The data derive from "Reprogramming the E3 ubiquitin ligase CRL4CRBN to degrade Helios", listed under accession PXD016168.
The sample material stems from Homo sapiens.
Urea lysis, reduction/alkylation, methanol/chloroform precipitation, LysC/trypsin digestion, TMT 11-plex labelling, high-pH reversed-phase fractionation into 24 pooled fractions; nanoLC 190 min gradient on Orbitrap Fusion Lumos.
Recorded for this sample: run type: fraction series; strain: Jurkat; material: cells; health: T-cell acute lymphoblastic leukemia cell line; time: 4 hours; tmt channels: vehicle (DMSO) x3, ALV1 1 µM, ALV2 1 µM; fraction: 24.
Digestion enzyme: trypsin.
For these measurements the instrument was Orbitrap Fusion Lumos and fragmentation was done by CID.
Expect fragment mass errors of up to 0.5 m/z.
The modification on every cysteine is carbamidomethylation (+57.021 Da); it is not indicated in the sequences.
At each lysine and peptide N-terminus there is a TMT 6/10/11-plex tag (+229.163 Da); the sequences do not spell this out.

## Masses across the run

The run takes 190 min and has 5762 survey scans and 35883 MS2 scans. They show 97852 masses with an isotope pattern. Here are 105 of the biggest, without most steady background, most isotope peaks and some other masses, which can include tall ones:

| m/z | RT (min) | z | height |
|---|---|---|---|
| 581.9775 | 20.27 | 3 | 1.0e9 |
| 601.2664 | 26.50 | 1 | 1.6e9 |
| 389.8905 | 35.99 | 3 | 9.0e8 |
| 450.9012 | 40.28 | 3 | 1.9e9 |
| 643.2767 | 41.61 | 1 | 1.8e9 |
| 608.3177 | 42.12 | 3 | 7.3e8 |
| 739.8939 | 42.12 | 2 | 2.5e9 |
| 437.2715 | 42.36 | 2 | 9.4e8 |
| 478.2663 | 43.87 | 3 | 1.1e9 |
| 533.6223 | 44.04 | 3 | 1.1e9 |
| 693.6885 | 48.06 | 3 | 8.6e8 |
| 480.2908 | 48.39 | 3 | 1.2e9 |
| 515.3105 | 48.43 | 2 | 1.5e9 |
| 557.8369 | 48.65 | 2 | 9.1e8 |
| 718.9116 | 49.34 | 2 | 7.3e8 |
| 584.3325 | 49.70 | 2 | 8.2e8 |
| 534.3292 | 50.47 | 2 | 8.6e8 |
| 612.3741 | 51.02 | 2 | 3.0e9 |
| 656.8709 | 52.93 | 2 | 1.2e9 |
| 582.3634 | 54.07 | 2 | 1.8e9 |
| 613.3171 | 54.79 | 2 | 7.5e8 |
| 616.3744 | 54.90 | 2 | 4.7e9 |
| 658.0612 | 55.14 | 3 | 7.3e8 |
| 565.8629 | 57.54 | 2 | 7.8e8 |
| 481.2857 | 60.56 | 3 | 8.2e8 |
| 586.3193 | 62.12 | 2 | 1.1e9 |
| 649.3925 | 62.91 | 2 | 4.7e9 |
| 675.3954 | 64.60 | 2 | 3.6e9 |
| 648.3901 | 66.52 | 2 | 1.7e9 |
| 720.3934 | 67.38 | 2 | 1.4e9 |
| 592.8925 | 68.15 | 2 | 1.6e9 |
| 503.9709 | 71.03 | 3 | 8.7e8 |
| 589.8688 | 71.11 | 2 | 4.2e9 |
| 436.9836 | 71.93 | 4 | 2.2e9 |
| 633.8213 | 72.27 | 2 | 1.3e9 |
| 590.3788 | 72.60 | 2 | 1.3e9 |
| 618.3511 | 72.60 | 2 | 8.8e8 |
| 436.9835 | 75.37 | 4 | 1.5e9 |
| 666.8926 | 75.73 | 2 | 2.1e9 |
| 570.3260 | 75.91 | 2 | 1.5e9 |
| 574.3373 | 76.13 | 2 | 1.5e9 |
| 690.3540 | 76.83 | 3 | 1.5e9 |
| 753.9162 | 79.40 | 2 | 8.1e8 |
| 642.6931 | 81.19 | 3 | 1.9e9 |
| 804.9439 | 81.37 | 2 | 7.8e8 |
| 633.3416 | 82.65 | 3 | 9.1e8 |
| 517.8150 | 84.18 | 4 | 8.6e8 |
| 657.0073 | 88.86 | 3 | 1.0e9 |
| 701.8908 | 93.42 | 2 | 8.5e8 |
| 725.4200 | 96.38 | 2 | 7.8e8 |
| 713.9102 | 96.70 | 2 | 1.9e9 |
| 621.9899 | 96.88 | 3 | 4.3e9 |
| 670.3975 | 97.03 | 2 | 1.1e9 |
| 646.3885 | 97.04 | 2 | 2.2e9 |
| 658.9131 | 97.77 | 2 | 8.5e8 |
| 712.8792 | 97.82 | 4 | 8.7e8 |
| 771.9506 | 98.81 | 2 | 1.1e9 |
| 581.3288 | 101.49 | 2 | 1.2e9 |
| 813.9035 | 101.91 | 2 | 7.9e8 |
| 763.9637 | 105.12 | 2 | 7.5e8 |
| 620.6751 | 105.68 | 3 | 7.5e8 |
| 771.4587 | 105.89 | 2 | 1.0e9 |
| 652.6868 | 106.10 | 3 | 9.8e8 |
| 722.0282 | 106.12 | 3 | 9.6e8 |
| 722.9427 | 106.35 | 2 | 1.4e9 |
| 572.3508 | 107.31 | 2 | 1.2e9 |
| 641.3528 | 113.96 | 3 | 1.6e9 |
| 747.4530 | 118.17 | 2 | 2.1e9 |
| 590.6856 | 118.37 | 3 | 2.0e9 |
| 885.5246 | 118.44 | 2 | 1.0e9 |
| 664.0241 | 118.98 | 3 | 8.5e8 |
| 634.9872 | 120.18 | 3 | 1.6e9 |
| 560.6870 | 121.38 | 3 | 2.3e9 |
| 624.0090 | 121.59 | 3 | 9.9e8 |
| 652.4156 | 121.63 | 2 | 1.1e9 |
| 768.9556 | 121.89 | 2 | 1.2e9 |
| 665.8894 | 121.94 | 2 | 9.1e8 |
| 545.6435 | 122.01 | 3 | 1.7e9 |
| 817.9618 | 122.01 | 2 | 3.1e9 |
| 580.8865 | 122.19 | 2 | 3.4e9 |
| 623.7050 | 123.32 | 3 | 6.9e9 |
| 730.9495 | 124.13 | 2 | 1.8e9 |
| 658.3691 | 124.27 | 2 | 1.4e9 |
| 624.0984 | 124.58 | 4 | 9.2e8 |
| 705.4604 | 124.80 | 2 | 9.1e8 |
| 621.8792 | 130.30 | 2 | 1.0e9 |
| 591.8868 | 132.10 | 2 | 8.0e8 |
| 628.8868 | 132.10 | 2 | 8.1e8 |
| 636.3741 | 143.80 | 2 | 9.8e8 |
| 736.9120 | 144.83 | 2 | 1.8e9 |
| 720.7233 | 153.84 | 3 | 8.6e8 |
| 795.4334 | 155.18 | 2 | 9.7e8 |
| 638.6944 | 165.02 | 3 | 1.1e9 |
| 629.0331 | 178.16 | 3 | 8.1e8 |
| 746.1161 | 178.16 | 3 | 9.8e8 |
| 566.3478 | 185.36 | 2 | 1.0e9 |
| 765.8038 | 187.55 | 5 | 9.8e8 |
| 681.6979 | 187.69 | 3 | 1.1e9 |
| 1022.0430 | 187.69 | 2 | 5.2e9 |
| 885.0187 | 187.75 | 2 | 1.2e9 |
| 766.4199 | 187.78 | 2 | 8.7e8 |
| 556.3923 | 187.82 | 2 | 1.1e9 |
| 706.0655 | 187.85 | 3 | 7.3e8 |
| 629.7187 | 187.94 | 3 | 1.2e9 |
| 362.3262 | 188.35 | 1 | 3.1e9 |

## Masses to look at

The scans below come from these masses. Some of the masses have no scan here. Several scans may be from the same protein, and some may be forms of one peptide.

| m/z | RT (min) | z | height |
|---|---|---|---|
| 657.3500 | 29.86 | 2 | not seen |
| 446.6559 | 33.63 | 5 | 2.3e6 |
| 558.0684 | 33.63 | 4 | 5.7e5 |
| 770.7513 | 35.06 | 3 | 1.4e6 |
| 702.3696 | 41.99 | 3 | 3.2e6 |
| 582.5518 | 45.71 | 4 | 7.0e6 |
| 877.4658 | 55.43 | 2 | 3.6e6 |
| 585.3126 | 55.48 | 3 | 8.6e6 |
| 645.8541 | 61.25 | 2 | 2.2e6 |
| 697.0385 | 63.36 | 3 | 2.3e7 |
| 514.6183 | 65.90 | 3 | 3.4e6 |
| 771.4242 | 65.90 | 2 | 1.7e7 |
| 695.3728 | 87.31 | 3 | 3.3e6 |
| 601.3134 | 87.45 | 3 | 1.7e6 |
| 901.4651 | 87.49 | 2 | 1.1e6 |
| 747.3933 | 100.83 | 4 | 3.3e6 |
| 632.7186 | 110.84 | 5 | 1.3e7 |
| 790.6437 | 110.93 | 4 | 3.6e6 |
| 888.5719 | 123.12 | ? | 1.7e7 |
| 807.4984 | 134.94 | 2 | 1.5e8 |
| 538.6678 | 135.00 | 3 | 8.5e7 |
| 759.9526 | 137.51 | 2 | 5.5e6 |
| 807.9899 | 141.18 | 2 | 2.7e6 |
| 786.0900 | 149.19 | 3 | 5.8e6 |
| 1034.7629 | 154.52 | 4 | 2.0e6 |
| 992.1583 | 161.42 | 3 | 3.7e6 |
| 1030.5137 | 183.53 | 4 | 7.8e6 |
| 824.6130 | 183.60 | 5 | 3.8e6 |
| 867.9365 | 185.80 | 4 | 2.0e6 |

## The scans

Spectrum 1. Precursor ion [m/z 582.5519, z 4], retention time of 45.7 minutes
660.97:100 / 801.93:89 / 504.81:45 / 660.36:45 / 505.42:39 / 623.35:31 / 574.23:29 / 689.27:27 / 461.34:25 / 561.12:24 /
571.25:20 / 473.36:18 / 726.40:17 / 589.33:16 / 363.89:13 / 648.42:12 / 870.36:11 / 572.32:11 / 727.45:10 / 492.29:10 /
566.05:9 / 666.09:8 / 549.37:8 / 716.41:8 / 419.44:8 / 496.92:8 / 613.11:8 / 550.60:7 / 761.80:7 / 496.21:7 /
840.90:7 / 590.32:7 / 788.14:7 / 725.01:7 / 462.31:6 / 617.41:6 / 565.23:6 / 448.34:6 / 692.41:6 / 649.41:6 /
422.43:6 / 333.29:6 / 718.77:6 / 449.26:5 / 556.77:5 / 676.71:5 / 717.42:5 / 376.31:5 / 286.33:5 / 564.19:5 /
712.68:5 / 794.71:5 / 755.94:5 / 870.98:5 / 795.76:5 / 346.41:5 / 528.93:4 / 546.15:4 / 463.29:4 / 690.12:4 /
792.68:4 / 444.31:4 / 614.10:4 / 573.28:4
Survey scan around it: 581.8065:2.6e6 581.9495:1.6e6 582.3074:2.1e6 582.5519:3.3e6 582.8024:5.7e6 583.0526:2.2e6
Top candidate: FDGVPQR(+28.03)FDGPQHQQASR
Reliability: strong
Source protein: Pre-mRNA cleavage complex 2 protein Pcf11 (PCF11, O94913)
Fragment matches: {"y3": 333.29, "y6²⁺": 363.89, "y4-NH3": 444.31, "y4": 461.34, "y4 13C": 462.31, "b2": 492.29, "y9²⁺": 504.81, "b3": 549.37, "y5-H2O": 571.25, "y5": 589.33, "y5 13C": 590.32, "b14³⁺": 623.35, "b4": 648.42, "b4 13C": 649.41, "b9²⁺": 660.36, "b15³⁺": 666.09, "y6": 726.40, "b13²⁺": 870.36}

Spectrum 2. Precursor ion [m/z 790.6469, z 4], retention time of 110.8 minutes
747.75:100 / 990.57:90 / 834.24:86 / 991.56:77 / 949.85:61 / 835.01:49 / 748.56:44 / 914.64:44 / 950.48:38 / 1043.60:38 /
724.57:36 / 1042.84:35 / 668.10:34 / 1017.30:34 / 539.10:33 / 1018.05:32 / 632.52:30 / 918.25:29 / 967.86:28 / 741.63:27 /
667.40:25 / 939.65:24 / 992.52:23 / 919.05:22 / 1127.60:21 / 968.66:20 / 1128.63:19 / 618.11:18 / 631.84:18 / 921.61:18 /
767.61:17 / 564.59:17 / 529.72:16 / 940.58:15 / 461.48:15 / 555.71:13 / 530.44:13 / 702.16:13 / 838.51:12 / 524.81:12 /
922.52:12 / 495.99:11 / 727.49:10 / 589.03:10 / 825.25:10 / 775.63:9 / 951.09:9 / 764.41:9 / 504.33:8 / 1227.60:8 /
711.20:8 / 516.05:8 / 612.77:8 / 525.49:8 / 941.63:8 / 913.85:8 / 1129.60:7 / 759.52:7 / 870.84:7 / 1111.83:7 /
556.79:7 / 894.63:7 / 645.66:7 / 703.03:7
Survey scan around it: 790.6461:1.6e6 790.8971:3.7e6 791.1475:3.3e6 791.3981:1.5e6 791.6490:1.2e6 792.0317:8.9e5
Top candidate: DHLTAATHWASMDPAVVHPELNGAAYR
Reliability: very strong
Source protein: C-terminal-binding protein 1 (CTBP1, Q13363)
Fragment matches: {"y9²⁺": 495.99, "b8²⁺": 539.10, "y10²⁺": 564.59, "b9²⁺": 631.84, "b16³⁺": 645.66, "b10²⁺": 667.40, "b11²⁺": 711.20, "y14²⁺": 747.75, "y7": 764.41, "b5": 767.61, "b13²⁺": 834.24, "b6": 838.51, "y16²⁺": 870.84, "y17²⁺": 913.85, "b15²⁺": 918.25, "b7-H2O": 921.61, "b7-H2O 13C": 922.52, "b7": 939.65, "b7 13C": 940.58, "y18²⁺": 949.85, "b16²⁺": 967.86, "y9": 990.57, "b17²⁺": 1017.30, "y19²⁺": 1042.84, "y10": 1127.60, "y10 13C": 1128.63}

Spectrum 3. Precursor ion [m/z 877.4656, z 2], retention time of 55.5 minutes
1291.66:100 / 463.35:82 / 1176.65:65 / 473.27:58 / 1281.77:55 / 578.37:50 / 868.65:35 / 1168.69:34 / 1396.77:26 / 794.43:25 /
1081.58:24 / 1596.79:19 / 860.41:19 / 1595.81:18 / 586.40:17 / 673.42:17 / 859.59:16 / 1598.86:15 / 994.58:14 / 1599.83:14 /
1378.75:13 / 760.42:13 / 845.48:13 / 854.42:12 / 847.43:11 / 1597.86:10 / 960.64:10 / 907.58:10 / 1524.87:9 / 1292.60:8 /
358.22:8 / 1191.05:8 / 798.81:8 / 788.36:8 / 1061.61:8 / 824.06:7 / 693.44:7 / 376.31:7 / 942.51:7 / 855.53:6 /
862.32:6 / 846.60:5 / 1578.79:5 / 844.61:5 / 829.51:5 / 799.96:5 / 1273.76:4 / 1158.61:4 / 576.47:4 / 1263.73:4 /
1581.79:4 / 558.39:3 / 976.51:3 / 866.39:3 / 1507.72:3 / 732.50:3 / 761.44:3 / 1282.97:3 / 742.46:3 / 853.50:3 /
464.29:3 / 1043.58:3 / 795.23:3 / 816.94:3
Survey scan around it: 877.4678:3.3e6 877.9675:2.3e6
Top candidate: QDLSSSLTDDSK
Reliability: very strong
Source protein: Dual E2 ubiquitin-conjugating enzyme/E3 ubiquitin-protein ligase BIRC6 (BIRC6, Q9NR09)
Fragment matches: {"b1": 358.22, "y1": 376.31, "y2": 463.35, "y2 13C": 464.29, "b2": 473.27, "a3": 558.39, "y3": 578.37, "b3": 586.40, "b4": 673.42, "y4": 693.44, "a5": 732.50, "b5-H2O": 742.46, "b5": 760.42, "b5 13C": 761.44, "y5": 794.43, "b6-H2O": 829.51, "b6": 847.43, "prec-H2O²⁺": 868.65, "y6": 907.58, "b7-H2O": 942.51, "b7": 960.64, "y7-H2O": 976.51, "y7": 994.58, "b8-H2O": 1043.58, "b8": 1061.61, "y8": 1081.58, "b9-H2O": 1158.61, "y9": 1168.69, "b9": 1176.65, "b10-H2O": 1273.76, "y10": 1281.77, "y10 13C": 1282.97, "b10": 1291.66, "b10 13C": 1292.60, "b11 or y11-H2O": 1378.75, "y11": 1396.77}

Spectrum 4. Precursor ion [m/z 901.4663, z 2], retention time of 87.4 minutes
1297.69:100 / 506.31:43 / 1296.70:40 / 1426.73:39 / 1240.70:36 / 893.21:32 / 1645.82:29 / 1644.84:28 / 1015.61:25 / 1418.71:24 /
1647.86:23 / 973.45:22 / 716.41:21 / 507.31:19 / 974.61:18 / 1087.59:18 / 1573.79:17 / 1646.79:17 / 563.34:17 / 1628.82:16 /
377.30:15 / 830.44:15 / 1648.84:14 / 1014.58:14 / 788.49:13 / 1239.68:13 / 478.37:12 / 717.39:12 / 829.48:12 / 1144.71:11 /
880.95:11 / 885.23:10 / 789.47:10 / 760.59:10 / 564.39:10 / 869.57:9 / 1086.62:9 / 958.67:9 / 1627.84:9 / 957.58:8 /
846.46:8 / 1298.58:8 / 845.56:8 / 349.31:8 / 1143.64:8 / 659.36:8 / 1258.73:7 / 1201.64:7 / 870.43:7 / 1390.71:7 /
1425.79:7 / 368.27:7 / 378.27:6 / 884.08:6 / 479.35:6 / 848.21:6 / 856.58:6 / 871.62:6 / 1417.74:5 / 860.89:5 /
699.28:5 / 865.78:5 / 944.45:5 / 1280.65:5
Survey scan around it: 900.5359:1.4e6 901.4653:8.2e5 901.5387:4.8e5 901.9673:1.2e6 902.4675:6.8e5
Top candidate: FEGPQGQLGGGCPLR
Reliability: very strong
Source protein: Pre-mRNA cleavage complex 2 protein Pcf11 (PCF11, O94913)
Fragment matches: {"a1": 349.31, "y3-NH3": 368.27, "b1": 377.30, "a2": 478.37, "b2": 506.31, "b2 13C": 507.31, "b3": 563.34, "y6": 659.36, "y7-NH3": 699.28, "y7": 716.41, "y7 13C": 717.39, "b5": 788.49, "y8": 829.48, "b6": 845.56, "y9": 957.58, "b7": 973.45, "y10": 1014.58, "b8": 1086.62, "b9": 1143.64, "y12": 1239.68, "b11-NH3": 1240.70, "y13": 1296.70, "b12": 1417.74, "y14": 1425.79, "b14": 1627.84}

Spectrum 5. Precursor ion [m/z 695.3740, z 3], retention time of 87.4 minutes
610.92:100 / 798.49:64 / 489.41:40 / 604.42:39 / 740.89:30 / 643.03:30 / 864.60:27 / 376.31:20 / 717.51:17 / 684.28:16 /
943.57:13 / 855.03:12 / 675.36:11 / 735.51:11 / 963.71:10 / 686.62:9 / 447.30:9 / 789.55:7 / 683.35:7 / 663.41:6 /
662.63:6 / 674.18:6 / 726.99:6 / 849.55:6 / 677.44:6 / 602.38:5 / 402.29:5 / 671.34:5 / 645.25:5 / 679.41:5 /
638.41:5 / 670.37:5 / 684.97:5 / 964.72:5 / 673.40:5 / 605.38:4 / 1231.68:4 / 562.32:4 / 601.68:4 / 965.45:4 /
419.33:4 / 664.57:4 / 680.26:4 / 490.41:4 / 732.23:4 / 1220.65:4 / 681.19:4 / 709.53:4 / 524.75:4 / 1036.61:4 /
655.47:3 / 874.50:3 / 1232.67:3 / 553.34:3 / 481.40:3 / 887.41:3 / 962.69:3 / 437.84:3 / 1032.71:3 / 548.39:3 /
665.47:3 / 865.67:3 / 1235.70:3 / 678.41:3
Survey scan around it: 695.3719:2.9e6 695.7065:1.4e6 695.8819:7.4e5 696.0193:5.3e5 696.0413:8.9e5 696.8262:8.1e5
Top candidate: RNSSEASSGDFLDLK
Reliability: very strong
Source protein: Jupiter microtubule associated homolog 1 (JPT1, Q9UK76)
Fragment matches: {"y1": 376.31, "b5²⁺": 402.29, "y2": 489.41, "b8²⁺": 524.75, "y8²⁺": 562.32, "y3": 604.42, "y3 13C": 605.38, "b10²⁺": 610.92, "b11-H2O²⁺": 675.36, "b11²⁺": 684.28, "y4": 717.51, "b13²⁺": 798.49, "b14²⁺": 855.03, "y5": 864.60, "y5 13C": 865.67, "b6": 874.50, "b7-H2O": 943.57, "y7": 1036.61, "b10": 1220.65}

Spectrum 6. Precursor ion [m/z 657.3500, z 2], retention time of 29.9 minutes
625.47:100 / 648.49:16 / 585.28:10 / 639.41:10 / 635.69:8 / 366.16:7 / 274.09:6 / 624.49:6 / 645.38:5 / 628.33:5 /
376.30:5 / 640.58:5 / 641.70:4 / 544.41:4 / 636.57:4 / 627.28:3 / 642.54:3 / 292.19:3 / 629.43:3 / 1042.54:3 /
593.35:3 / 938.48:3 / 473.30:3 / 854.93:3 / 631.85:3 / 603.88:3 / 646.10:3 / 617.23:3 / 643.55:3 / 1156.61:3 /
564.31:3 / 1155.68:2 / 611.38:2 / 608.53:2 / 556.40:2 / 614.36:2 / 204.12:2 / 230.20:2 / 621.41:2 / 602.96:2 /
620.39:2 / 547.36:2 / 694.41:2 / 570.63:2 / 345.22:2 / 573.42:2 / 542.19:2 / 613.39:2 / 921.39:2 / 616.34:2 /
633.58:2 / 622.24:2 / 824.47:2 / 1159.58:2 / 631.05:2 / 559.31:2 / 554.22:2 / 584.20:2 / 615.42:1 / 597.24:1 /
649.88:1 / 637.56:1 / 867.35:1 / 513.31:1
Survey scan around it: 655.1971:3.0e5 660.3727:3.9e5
Top candidate: DM(+15.99)QFGNK
Reliability: strong
Source protein: All trans-polyprenyl-diphosphate synthase PDSS2 (PDSS2, Q86YH6)
Fragment matches: {"y1": 376.30, "y2-NH3": 473.30, "b3": 620.39, "prec-H2O²⁺": 648.49, "b6": 938.48}

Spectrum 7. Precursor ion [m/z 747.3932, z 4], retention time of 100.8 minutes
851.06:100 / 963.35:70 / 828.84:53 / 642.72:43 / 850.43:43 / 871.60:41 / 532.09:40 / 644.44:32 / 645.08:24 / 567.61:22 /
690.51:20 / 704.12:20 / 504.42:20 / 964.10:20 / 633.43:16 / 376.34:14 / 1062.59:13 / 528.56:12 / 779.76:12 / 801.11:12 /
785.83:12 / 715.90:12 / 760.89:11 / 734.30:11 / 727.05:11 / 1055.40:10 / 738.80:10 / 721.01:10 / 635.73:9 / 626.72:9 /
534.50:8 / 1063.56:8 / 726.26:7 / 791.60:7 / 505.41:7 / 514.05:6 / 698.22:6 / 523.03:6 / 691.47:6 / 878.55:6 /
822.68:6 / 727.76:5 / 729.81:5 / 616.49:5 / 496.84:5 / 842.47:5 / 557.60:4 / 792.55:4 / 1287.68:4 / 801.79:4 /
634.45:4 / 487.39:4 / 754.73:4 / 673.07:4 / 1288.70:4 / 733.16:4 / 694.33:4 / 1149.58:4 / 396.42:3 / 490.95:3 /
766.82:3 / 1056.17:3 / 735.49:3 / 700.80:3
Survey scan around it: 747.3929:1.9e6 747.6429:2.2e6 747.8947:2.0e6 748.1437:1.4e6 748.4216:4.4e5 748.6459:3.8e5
Top candidate: REN(+0.98)FCNIHVSLVPQPSSTGEQK
Reliability: weak
Could also be: RENFCN(+0.98)IHVSLVPQPSSTGEQK (weak)
Positional isomers that this scan does not fully resolve.
Source protein: CTP synthase 1 (CTPS1, P17812)
Fragment matches, assuming the first: {"y1": 376.34, "y5²⁺": 396.42, "y2": 504.42, "y2 13C": 505.41, "y8²⁺": 532.09, "b11³⁺": 534.50, "b12³⁺": 567.61, "y3-NH3": 616.49, "y3": 633.43, "y3 13C": 634.45, "b14³⁺": 642.72, "y10²⁺": 644.44, "y4": 690.51, "y4 13C": 691.47, "b16³⁺": 704.12, "y5": 791.60, "y5 13C": 792.55, "b11²⁺": 801.11, "b20³⁺": 828.84, "b12²⁺": 850.43, "b21³⁺": 871.60, "y6": 878.55, "b14²⁺": 963.35, "b16²⁺": 1055.40, "y8": 1062.59, "y8 13C": 1063.56, "y10": 1287.68, "y10 13C": 1288.70}

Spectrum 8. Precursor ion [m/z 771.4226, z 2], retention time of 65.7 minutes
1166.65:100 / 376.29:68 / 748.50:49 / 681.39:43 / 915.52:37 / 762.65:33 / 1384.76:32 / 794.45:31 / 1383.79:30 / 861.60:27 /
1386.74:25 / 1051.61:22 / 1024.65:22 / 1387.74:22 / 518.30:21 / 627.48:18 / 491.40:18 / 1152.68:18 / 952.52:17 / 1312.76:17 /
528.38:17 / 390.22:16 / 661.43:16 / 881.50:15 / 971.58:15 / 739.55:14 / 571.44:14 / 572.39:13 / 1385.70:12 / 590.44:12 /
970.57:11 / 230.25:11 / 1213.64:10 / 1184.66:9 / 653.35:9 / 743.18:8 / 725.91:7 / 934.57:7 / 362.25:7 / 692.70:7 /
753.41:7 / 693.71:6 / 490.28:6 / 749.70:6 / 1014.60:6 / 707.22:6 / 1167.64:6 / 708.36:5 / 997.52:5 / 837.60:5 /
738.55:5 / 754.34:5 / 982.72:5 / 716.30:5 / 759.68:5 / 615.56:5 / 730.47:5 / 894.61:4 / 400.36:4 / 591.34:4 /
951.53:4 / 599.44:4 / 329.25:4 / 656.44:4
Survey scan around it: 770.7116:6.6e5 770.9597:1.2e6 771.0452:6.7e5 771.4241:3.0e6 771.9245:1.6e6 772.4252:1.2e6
Top candidate: CQYISAVDK
Reliability: very strong
Source protein: Dual E2 ubiquitin-conjugating enzyme/E3 ubiquitin-protein ligase BIRC6 (BIRC6, Q9NR09)
Fragment matches: {"a1": 362.25, "y1": 376.29, "b1": 390.22, "a2": 490.28, "y2": 491.40, "b2": 518.30, "y3": 590.44, "y3 13C": 591.34, "a3": 653.35, "y4": 661.43, "b3": 681.39, "y5-H2O": 730.47, "y5": 748.50, "y5 13C": 749.70, "prec-H2O²⁺": 762.65, "b4": 794.45, "y6": 861.60, "b5": 881.50, "b6-H2O": 934.57, "b6": 952.52, "y7": 1024.65, "b7": 1051.61, "y8": 1152.68, "b8": 1166.65, "b8 13C": 1167.64}

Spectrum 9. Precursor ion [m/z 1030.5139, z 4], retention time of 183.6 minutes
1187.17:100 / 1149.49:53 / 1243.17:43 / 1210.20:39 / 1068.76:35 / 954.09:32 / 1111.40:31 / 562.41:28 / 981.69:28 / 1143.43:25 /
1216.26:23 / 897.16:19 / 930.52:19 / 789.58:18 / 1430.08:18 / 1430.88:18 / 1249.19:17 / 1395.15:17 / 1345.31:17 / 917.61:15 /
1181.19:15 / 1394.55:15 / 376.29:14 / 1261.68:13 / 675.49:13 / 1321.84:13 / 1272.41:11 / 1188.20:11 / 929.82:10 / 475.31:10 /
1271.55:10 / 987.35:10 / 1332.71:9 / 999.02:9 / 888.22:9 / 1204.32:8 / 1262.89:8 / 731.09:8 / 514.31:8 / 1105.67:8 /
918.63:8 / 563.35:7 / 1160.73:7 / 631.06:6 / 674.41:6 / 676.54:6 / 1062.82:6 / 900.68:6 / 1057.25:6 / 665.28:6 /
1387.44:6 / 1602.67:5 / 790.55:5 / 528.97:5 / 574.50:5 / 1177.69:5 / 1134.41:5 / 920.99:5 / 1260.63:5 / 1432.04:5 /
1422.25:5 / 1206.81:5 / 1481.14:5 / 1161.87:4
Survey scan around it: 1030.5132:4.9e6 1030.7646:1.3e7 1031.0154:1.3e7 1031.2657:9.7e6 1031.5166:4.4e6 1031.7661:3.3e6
Top candidate: NAVSGSECLLSMVEEGNPHHYFVATQDQNLSVK
Reliability: strong
Source protein: rRNA-processing protein UTP23 homolog (UTP23, Q9BRU9)
Fragment matches: {"y1": 376.29, "y2": 475.31, "b3": 514.31, "y3": 562.41, "y3 13C": 563.35, "b11²⁺": 674.41, "y4": 675.49, "y4 13C": 676.54, "y5": 789.58, "y5 13C": 790.55, "b22³⁺": 897.16, "y6": 917.61, "y6 13C": 918.63, "b23³⁺": 929.82, "y23³⁺": 954.09, "b25³⁺": 987.35, "y16²⁺": 1057.25, "y8": 1160.73, "y8 13C": 1161.87, "b10": 1260.63, "y9": 1261.68, "y20²⁺ or b21²⁺": 1271.55, "y10": 1332.71, "b23²⁺": 1394.55, "b24²⁺ or y23²⁺": 1430.08}

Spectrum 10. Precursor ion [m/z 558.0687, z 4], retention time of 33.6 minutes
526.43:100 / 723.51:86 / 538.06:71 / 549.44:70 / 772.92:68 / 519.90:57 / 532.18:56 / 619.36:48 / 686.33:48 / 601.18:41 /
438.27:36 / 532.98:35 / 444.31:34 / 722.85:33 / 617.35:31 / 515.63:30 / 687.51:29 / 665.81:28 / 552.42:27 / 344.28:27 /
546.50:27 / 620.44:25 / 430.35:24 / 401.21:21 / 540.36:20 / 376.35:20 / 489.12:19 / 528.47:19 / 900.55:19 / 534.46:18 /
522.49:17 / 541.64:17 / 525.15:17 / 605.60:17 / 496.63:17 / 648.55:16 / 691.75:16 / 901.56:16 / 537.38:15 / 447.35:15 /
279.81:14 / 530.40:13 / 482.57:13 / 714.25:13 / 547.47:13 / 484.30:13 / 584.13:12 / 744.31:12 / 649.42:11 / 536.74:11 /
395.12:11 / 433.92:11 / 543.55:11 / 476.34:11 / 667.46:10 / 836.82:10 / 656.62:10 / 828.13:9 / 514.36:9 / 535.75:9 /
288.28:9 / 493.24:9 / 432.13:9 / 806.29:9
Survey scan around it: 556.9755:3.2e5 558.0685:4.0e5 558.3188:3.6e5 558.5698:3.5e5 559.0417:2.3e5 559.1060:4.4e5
Top candidate: SLQQVDEHSKPPHLR
Reliability: very strong
Source protein: Pre-mRNA cleavage complex 2 protein Pcf11 (PCF11, O94913)
Fragment matches: {"y2": 288.28, "b2": 430.35, "y9³⁺": 444.31, "b7²⁺ or y11³⁺": 515.63, "y4": 522.49, "a3": 530.40, "y7²⁺": 532.18, "b3-H2O": 540.36, "b8²⁺": 584.13, "y8²⁺": 601.18, "y5": 619.36, "y5 13C": 620.44, "b4": 686.33, "y10²⁺": 722.85, "y11²⁺": 772.92, "b10²⁺": 806.29, "b6 or y13²⁺": 900.55}

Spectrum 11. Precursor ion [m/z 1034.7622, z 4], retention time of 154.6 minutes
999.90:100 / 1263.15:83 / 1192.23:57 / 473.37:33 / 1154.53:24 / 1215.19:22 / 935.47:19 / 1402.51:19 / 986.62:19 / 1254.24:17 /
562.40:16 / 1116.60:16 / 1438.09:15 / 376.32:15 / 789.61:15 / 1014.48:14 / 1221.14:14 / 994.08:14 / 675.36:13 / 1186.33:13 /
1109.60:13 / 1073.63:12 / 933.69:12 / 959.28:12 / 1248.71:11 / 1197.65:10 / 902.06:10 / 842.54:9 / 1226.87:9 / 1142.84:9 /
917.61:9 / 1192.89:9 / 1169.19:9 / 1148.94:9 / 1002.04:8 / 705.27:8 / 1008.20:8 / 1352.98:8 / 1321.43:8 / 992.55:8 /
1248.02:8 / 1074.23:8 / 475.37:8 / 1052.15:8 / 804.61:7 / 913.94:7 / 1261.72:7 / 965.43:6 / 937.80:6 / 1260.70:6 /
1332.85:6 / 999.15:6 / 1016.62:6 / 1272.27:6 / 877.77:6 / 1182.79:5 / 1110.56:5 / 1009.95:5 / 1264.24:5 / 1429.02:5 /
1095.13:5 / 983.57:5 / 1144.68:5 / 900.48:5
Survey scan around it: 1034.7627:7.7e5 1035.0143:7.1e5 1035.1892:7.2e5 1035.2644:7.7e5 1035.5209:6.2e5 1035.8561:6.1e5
Top candidate: NAVSGSECLLSM(+15.99)VEEGNPHHYFVATQDQNLSVK via the M+1 peak
Reliability: moderate
Could also be: NAVSGSECLLSM(+15.99)VEEGN(+0.98)PHHYFVATQDQNLSVK (very weak)
The 1 Da shift has two readings: isotope or deamidation.
Source protein: rRNA-processing protein UTP23 homolog (UTP23, Q9BRU9)
Fragment matches, assuming the first: {"y1": 376.32, "y2": 475.37, "y3": 562.40, "y4": 675.36, "y16³⁺": 705.27, "y5": 789.61, "y6-NH3": 900.48, "y6": 917.61, "b23³⁺": 935.47, "y23³⁺ or b24³⁺": 959.28, "b8-H2O": 1016.62, "b27³⁺": 1073.63, "b28³⁺": 1116.60, "y18²⁺": 1142.84, "b29³⁺ or y28-NH3³⁺": 1154.53, "b30³⁺": 1192.23, "b20²⁺": 1197.65, "b31³⁺": 1221.14, "b32³⁺": 1254.24, "b10": 1260.70, "y9": 1261.72, "y21²⁺": 1321.43, "y10": 1332.85, "b22²⁺": 1352.98, "b23²⁺": 1402.51, "b24²⁺ or y23²⁺": 1438.09}

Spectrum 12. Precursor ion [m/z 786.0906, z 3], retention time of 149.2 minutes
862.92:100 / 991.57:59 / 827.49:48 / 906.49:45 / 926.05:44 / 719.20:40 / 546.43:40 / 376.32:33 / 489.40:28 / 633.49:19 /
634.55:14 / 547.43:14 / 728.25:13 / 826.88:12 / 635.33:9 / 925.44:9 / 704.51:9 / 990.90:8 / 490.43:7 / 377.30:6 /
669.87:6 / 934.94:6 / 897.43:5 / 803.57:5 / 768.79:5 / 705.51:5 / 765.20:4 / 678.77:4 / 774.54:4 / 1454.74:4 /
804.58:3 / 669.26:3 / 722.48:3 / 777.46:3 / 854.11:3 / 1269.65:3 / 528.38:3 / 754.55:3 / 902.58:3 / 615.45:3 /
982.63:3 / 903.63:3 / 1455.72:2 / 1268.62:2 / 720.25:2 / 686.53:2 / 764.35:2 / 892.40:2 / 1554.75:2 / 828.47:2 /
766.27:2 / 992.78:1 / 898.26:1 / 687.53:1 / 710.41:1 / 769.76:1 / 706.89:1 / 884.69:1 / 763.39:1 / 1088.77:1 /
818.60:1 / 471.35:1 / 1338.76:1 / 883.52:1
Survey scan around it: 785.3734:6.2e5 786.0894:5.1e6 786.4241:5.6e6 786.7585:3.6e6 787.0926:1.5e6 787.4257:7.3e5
Top candidate: AENGFQDNYSVVVASGLK
Reliability: very strong
Source protein: Dual E2 ubiquitin-conjugating enzyme/E3 ubiquitin-protein ligase BIRC6 (BIRC6, Q9NR09)
Fragment matches: {"y1": 376.32, "y1 13C": 377.30, "y2": 489.40, "y2 13C": 490.43, "y3-H2O": 528.38, "y3": 546.43, "y3 13C": 547.43, "y4-H2O": 615.45, "y4": 633.49, "b10-H2O²⁺": 669.26, "y5-H2O": 686.53, "y5": 704.51, "y5 13C": 705.51, "b11-H2O²⁺": 719.20, "b11²⁺": 728.25, "b12²⁺": 777.46, "y6": 803.57, "b13²⁺": 826.88, "b14²⁺": 862.92, "y7": 902.58, "b16-H2O²⁺": 925.44, "y9": 1088.77, "b9": 1268.62, "b11": 1454.74, "b11 13C": 1455.72}

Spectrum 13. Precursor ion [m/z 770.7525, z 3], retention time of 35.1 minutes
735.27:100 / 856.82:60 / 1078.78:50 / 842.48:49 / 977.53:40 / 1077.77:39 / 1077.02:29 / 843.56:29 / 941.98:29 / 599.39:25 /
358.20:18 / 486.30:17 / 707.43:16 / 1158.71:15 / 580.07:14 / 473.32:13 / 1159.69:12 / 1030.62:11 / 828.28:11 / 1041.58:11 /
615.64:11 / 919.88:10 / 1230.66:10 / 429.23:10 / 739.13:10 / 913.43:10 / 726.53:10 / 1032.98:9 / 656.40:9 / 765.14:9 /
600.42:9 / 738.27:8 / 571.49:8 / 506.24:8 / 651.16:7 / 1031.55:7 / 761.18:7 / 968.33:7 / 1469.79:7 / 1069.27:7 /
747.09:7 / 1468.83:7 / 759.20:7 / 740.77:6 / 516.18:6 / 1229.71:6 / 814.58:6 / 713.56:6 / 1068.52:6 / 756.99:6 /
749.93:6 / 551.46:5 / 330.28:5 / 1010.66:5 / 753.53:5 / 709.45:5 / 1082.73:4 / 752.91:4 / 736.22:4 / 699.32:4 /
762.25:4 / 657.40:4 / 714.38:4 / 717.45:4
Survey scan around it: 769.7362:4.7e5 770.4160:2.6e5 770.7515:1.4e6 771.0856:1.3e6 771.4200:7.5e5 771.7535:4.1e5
Top candidate: QAGIGGEPAAAGAGCSPRPK
Reliability: very strong
Source protein: Male-specific lethal 1 homolog (MSL1, Q68DK7)
Fragment matches: {"a1": 330.28, "b1": 358.20, "b2": 429.23, "y2": 473.32, "b3": 486.30, "y8²⁺": 551.46, "y9²⁺": 580.07, "b4": 599.39, "b4 13C": 600.42, "y10²⁺": 615.64, "y11²⁺": 651.16, "b5": 656.40, "b5 13C": 657.40, "y4-NH3": 709.45, "b6": 713.56, "y4": 726.53, "y13²⁺": 735.27, "prec-H2O³⁺": 765.14, "y15²⁺": 828.28, "b7": 842.48, "b7 13C": 843.56, "y16²⁺": 856.82, "y17²⁺": 913.43, "b18²⁺": 919.88, "y18²⁺": 941.98, "b9": 1010.66, "y7": 1030.62, "y7 13C": 1031.55, "y9": 1158.71, "y9 13C": 1159.69, "y10": 1229.71, "y13": 1468.83}

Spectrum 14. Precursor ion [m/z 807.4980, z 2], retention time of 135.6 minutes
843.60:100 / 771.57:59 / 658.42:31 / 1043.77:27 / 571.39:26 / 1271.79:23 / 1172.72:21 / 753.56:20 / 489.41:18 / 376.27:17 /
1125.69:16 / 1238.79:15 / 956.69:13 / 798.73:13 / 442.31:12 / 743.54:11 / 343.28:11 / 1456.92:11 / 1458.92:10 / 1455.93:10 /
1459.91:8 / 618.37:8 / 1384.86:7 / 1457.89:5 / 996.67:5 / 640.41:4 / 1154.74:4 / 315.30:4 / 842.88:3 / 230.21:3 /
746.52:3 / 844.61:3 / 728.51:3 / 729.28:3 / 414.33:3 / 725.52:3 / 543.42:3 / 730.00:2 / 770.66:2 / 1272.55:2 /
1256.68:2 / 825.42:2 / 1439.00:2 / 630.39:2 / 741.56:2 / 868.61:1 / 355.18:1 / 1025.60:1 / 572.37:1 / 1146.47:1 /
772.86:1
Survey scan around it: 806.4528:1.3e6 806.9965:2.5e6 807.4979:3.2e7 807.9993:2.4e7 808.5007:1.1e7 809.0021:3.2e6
Top candidate: LVESLPQEIK
Reliability: very strong
Source protein: Large ribosomal subunit protein bL12m (MRPL12, P52815)
Fragment matches: {"a1": 315.30, "b1": 343.28, "y1": 376.27, "a2": 414.33, "b2": 442.31, "y2": 489.41, "a3": 543.42, "b3": 571.39, "b3 13C": 572.37, "y3": 618.37, "b4-H2O": 640.41, "b4": 658.42, "y4-H2O": 728.51, "a5": 743.54, "y4": 746.52, "b5-H2O": 753.56, "b5": 771.57, "prec-H2O²⁺": 798.73, "y5": 843.60, "y5 13C": 844.61, "b6": 868.61, "y6": 956.69, "b7": 996.67, "y7": 1043.77, "b8": 1125.69, "y8-H2O": 1154.74, "y8": 1172.72, "b9": 1238.79, "y9": 1271.79}

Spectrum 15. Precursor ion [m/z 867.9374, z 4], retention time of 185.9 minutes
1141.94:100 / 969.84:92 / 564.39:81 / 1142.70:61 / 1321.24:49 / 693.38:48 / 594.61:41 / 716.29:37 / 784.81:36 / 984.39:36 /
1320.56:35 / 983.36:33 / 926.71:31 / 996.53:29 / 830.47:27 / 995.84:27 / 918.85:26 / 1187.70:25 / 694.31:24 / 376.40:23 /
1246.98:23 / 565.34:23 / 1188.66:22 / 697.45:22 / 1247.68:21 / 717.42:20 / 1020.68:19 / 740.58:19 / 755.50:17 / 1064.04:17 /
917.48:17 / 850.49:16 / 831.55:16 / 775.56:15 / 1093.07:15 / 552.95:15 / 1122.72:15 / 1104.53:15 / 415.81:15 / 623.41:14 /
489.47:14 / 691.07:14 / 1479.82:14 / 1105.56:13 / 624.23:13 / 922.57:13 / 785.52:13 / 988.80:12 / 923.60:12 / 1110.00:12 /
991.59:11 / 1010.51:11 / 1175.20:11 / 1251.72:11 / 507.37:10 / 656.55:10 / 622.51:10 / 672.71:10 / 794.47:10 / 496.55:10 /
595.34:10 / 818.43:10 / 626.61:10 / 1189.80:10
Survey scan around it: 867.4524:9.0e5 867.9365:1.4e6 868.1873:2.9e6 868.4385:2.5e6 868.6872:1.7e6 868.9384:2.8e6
Top candidate: TYQ(+0.98)GLESLEEVCVYHSGVPIFHEGMK
Reliability: strong
Source protein: Cysteine and histidine-rich domain-containing protein 1 (CHORDC1, Q9UHD1)
Fragment matches: {"y1": 376.40, "y5²⁺": 415.81, "y2": 507.37, "y3": 564.39, "y3 13C": 565.34, "y8²⁺": 594.61, "a3": 595.34, "b3": 623.41, "y4": 693.38, "y4 13C": 694.31, "y5": 830.47, "y5 13C": 831.55, "b6": 922.57, "b7-H2O": 991.59, "y15²⁺": 995.84, "b8-H2O": 1104.53, "b8": 1122.72, "b18²⁺": 1141.94, "y8": 1187.70, "y8 13C": 1188.66, "b20²⁺": 1246.98, "b9": 1251.72, "b21²⁺": 1320.56, "b11": 1479.82}

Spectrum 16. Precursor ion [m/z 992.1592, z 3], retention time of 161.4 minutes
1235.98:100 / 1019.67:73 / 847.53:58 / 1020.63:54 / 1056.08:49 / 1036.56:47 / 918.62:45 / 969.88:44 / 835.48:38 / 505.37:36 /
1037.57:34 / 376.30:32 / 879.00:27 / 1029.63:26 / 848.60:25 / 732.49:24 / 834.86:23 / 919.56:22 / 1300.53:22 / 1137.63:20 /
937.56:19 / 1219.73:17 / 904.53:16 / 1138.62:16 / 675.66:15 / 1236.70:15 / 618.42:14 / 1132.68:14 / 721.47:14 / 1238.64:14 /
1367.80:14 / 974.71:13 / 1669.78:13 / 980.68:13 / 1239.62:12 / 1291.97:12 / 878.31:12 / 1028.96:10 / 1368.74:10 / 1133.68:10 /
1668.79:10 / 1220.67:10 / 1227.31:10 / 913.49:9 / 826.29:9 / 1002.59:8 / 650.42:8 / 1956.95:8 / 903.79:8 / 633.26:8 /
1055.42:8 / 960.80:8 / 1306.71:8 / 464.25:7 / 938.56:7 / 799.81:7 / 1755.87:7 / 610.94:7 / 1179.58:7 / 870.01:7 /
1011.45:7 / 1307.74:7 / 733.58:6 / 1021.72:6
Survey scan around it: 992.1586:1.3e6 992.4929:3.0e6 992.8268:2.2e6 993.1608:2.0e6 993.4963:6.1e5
Top candidate: YAWASEVTTEDDASSLTADNLEK
Reliability: very strong
Source protein: Centrosomal protein of 131 kDa (CEP131, Q9UPN4)
Fragment matches: {"y1": 376.30, "b2": 464.25, "y2": 505.37, "y3": 618.42, "b3": 650.42, "b4": 721.47, "y4": 732.49, "y4 13C": 733.58, "b12²⁺": 799.81, "b13²⁺": 834.86, "y5": 847.53, "y5 13C": 848.60, "b14²⁺": 878.31, "y6": 918.62, "b6": 937.56, "b6 13C": 938.56, "y16²⁺": 969.88, "y7-NH3": 1002.59, "y7 or y17²⁺": 1019.67, "b17²⁺": 1028.96, "b7": 1036.56, "b7 13C": 1037.57, "b18-H2O²⁺": 1055.42, "y8": 1132.68, "y8 13C": 1133.68, "b8": 1137.63, "b8 13C": 1138.62, "y9": 1219.73, "b21²⁺": 1235.98, "b9": 1238.64, "b9 13C": 1239.62, "y22²⁺": 1291.97, "b22²⁺": 1300.53, "y10": 1306.71, "y10 13C": 1307.74, "b10": 1367.80, "b10 13C": 1368.74, "b13": 1668.79, "b14": 1755.87}

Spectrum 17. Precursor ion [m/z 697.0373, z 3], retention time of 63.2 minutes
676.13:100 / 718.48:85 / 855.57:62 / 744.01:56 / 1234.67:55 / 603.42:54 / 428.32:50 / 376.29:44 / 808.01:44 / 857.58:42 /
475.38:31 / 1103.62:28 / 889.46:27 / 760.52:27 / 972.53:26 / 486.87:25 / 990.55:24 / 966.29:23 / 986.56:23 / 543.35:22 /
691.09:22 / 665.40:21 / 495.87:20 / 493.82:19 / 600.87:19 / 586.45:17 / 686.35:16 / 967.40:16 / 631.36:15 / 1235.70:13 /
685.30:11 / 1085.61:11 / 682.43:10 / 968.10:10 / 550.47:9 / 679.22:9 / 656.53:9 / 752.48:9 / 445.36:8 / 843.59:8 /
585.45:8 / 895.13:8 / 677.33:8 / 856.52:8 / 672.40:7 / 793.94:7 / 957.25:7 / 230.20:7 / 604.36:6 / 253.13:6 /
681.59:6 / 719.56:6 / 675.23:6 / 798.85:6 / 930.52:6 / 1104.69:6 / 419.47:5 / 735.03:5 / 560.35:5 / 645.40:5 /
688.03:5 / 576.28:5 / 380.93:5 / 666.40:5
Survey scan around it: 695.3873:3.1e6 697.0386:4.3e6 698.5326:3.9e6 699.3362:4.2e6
Top candidate: ATTGAEETLMHDQVK
Reliability: very strong
Source protein: Dual E2 ubiquitin-conjugating enzyme/E3 ubiquitin-protein ligase BIRC6 (BIRC6, Q9NR09)
Fragment matches: {"y1": 376.29, "y5²⁺": 428.32, "b7²⁺": 445.36, "y2": 475.38, "b8-H2O²⁺ or y10³⁺": 486.87, "y6²⁺": 493.82, "b8²⁺": 495.87, "b9-H2O²⁺ or b4-NH3": 543.35, "y7²⁺": 550.47, "b4": 560.35, "y3-H2O": 585.45, "y3-NH3": 586.45, "y8²⁺": 600.87, "y3": 603.42, "y3 13C": 604.36, "b5": 631.36, "y9-H2O²⁺": 656.53, "y9²⁺": 665.40, "b11²⁺": 686.35, "prec-H2O³⁺": 691.09, "y4": 718.48, "y4 13C": 719.56, "b12-H2O²⁺": 735.03, "b12²⁺": 744.01, "b6": 760.52, "y12²⁺": 793.94, "b13²⁺": 808.01, "y5": 855.57, "y5 13C": 856.52, "b14²⁺": 857.58, "b7": 889.46, "y14²⁺": 895.13, "b8-H2O": 972.53, "y6": 986.56, "b8": 990.55, "b9-H2O": 1085.61, "b9": 1103.62, "b9 13C": 1104.69, "b10": 1234.67, "b10 13C": 1235.70}

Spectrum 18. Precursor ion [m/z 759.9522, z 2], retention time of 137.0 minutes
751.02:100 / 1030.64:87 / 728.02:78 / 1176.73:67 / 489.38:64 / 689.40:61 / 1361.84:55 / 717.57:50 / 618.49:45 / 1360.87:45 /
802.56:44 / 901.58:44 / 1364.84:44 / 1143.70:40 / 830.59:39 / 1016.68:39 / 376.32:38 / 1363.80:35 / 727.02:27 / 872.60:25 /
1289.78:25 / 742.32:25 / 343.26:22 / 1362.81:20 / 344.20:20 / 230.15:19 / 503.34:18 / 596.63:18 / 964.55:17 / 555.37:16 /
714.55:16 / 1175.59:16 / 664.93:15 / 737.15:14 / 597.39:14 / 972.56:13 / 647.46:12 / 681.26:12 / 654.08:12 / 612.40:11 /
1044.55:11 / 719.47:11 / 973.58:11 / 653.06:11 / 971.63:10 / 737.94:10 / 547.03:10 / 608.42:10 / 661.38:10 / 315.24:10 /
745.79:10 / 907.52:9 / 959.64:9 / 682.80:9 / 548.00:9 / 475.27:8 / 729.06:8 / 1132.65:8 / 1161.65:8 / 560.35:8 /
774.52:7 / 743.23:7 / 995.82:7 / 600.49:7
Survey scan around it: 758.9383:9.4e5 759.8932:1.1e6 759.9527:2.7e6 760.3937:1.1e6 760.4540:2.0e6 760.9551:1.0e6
Top candidate: LCGEIVELK
Reliability: very strong
Source protein: Centrosomal protein of 72 kDa (CEP72, Q9P209)
Fragment matches: {"a1": 315.24, "b1": 343.26, "y1": 376.32, "a2": 475.27, "y2": 489.38, "b2": 503.34, "b3": 560.35, "y3-H2O": 600.49, "y3": 618.49, "a4": 661.38, "b4": 689.40, "y4": 717.57, "prec-H2O²⁺": 751.02, "a5": 774.52, "b5": 802.56, "y5": 830.59, "b6": 901.58, "y6": 959.64, "y7": 1016.68, "b7": 1030.64, "b8": 1143.70, "y8": 1176.73}

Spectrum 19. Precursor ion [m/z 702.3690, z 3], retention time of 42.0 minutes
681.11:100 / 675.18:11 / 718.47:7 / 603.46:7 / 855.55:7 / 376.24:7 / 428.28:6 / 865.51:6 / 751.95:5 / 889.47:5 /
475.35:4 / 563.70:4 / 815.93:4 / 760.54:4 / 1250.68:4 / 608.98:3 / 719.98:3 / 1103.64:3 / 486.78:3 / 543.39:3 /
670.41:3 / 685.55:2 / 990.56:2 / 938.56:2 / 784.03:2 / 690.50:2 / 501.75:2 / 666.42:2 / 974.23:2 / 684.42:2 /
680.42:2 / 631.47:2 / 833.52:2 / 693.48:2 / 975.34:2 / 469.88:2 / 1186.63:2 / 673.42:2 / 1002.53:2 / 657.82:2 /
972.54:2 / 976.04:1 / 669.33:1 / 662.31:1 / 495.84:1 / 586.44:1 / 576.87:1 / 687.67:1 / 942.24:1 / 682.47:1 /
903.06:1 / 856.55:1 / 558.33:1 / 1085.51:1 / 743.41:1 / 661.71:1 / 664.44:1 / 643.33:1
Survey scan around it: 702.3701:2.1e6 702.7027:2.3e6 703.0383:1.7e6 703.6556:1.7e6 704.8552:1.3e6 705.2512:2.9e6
Compared with scan 17, the neutral mass is about 16.00 Da heavier. The peaks in common include that scan's b7, b8, b9, y1, y3, y4, y5 and y5²⁺. Shifted by that mass, divided by the ion's charge: scan 17's b10 to 1250.68, b12²⁺ to 751.95, b13²⁺ to 815.93, b14²⁺ to 865.51, y8²⁺ to 608.98.
Top candidate: ATTGAEETLM(+15.99)HDQVK
Reliability: very strong
Source protein: Dual E2 ubiquitin-conjugating enzyme/E3 ubiquitin-protein ligase BIRC6 (BIRC6, Q9NR09)
Fragment matches: {"y1": 376.24, "y5²⁺": 428.28, "y3": 603.46, "y8²⁺": 608.98, "b11-H2O²⁺": 685.55, "y4": 718.47, "b12²⁺": 751.95, "b6": 760.54, "b13²⁺": 815.93, "y5": 855.55, "y5 13C": 856.55, "b14²⁺": 865.51, "b7": 889.47, "b8": 990.56, "b9": 1103.64, "b10": 1250.68}

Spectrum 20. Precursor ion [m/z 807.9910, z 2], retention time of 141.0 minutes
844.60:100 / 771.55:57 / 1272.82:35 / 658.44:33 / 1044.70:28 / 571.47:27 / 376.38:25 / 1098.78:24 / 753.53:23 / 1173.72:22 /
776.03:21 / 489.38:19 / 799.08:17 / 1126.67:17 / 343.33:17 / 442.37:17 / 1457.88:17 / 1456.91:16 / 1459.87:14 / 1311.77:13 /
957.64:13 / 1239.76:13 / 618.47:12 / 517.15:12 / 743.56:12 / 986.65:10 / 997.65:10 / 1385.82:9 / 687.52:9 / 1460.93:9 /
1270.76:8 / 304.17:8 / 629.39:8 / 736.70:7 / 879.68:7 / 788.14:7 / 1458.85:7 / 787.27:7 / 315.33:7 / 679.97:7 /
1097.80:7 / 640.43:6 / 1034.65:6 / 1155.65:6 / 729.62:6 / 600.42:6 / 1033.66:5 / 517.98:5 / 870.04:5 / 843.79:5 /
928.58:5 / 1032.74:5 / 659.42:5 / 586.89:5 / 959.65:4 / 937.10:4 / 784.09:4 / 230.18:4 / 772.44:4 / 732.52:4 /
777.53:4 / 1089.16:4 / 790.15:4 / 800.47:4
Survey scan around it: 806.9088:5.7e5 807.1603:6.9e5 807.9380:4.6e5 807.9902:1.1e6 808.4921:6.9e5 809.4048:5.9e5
Relative to scan 14, the neutral mass is about 0.99 Da heavier. Shared peaks include scan 14's b1, b2, b3, b4, b5, y1, y2 and y3.
Top candidate: LVESLPQ(+0.98)EIK
Reliability: very strong
Source protein: Large ribosomal subunit protein bL12m (MRPL12, P52815)
Fragment matches: {"a1": 315.33, "b1": 343.33, "y1": 376.38, "b2": 442.37, "y2": 489.38, "b3": 571.47, "y3-H2O": 600.42, "y3": 618.47, "b4-H2O": 640.43, "b4": 658.44, "b4 13C": 659.42, "y4-H2O": 729.62, "a5": 743.56, "b5-H2O": 753.53, "b5": 771.55, "b5 13C": 772.44, "prec-H2O²⁺": 799.08, "y5": 844.60, "y6": 957.64, "b7": 997.65, "y7": 1044.70, "b8": 1126.67, "y8-H2O": 1155.65, "y8": 1173.72, "b9": 1239.76, "y9": 1272.82}

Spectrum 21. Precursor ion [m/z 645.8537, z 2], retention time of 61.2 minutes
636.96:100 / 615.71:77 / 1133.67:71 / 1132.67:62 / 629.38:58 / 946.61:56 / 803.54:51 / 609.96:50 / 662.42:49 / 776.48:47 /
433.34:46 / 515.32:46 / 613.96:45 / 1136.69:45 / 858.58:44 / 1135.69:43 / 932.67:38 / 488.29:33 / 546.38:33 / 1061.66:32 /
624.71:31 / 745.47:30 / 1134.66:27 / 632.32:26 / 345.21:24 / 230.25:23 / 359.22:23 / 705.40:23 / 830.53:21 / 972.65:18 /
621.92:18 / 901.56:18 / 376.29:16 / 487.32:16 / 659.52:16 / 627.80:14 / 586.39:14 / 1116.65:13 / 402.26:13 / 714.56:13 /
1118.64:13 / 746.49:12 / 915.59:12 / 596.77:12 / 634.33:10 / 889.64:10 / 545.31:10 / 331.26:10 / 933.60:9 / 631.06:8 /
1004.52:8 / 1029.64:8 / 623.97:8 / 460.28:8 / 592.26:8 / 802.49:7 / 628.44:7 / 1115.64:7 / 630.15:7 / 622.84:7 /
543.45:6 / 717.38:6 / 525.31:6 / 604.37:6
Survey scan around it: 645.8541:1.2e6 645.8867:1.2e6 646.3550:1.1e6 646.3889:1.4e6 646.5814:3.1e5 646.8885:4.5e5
Top candidate: N(+0.98)GIFPAAAGSR
Reliability: very strong
Source protein: ADP-ribosylation factor-like protein 6-interacting protein 6 (ARL6IP6, Q8N6S5)
Fragment matches: {"b1": 345.21, "b2": 402.26, "a3": 487.32, "b3": 515.32, "y7": 629.38, "a4": 634.33, "prec-H2O²⁺": 636.96, "b4": 662.42, "y8": 776.48, "a6": 802.49, "b6": 830.53, "y9": 889.64, "b7": 901.56, "y10": 946.61, "b8": 972.65, "b9": 1029.64, "b10": 1116.65}

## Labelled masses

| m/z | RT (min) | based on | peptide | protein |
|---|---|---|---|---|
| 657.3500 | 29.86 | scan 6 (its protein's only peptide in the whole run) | DM(+15.99)QFGNK | PDSS2 (rests on one peptide) |
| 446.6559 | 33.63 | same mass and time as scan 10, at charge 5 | SLQQVDEHSKPPHLR | PCF11 |
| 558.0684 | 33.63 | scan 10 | SLQQVDEHSKPPHLR | PCF11 |
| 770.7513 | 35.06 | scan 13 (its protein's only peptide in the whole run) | QAGIGGEPAAAGAGCSPRPK | MSL1 (rests on one peptide) |
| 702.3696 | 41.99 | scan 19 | ATTGAEETLM(+15.99)HDQVK | BIRC6 |
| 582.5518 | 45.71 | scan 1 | FDGVPQR(+28.03)FDGPQHQQASR | PCF11 |
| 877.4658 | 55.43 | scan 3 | QDLSSSLTDDSK | BIRC6 |
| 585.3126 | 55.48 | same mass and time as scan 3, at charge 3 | QDLSSSLTDDSK | BIRC6 |
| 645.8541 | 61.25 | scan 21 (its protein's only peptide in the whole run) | N(+0.98)GIFPAAAGSR | ARL6IP6 (rests on one peptide) |
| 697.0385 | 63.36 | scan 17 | ATTGAEETLMHDQVK | BIRC6 |
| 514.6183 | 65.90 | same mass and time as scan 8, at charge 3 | CQYISAVDK | BIRC6 |
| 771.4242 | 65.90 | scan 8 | CQYISAVDK | BIRC6 |
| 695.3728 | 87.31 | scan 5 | RNSSEASSGDFLDLK | JPT1 |
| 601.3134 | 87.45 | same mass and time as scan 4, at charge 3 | FEGPQGQLGGGCPLR | PCF11 |
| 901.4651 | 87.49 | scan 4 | FEGPQGQLGGGCPLR | PCF11 |
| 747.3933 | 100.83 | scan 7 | REN(+0.98)FCNIHVSLVPQPSSTGEQK (site uncertain) | CTPS1 |
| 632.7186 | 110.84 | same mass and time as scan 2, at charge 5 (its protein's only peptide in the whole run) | DHLTAATHWASMDPAVVHPELNGAAYR | CTBP1 (rests on one peptide) |
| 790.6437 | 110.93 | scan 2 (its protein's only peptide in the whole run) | DHLTAATHWASMDPAVVHPELNGAAYR | CTBP1 (rests on one peptide) |
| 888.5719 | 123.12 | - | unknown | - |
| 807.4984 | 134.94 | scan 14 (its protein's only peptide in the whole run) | LVESLPQEIK | MRPL12 (rests on one peptide) |
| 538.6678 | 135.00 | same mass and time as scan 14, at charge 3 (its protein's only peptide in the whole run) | LVESLPQEIK | MRPL12 (rests on one peptide) |
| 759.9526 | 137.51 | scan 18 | LCGEIVELK | CEP72 |
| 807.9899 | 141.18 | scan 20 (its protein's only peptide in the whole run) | LVESLPQ(+0.98)EIK | MRPL12 (rests on one peptide) |
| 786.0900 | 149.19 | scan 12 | AENGFQDNYSVVVASGLK | BIRC6 |
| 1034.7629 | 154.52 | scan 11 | NAVSGSECLLSM(+15.99)VEEGNPHHYFVATQDQNLSVK via the M+1 peak (uncertain) | UTP23 |
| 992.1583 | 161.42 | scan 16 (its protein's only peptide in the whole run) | YAWASEVTTEDDASSLTADNLEK | CEP131 (rests on one peptide) |
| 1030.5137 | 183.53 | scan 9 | NAVSGSECLLSMVEEGNPHHYFVATQDQNLSVK | UTP23 |
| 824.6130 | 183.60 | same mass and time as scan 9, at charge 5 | NAVSGSECLLSMVEEGNPHHYFVATQDQNLSVK | UTP23 |
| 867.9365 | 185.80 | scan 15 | TYQ(+0.98)GLESLEEVCVYHSGVPIFHEGMK | CHORDC1 |

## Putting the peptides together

- Scans 1, 4 and 10: 3 peptides of Pre-mRNA cleavage complex 2 protein Pcf11 (PCF11, O94913). These scans cover residues 606-620, 806-820 and 1087-1104 of its 1555 residues.
- Scans 3, 8, 12, 17 and 19: 4 peptides of Dual E2 ubiquitin-conjugating enzyme/E3 ubiquitin-protein ligase BIRC6 (BIRC6, Q9NR09). These scans cover residues 117-125, 3586-3597, 3904-3921 and 4830-4844 of its 4857 residues.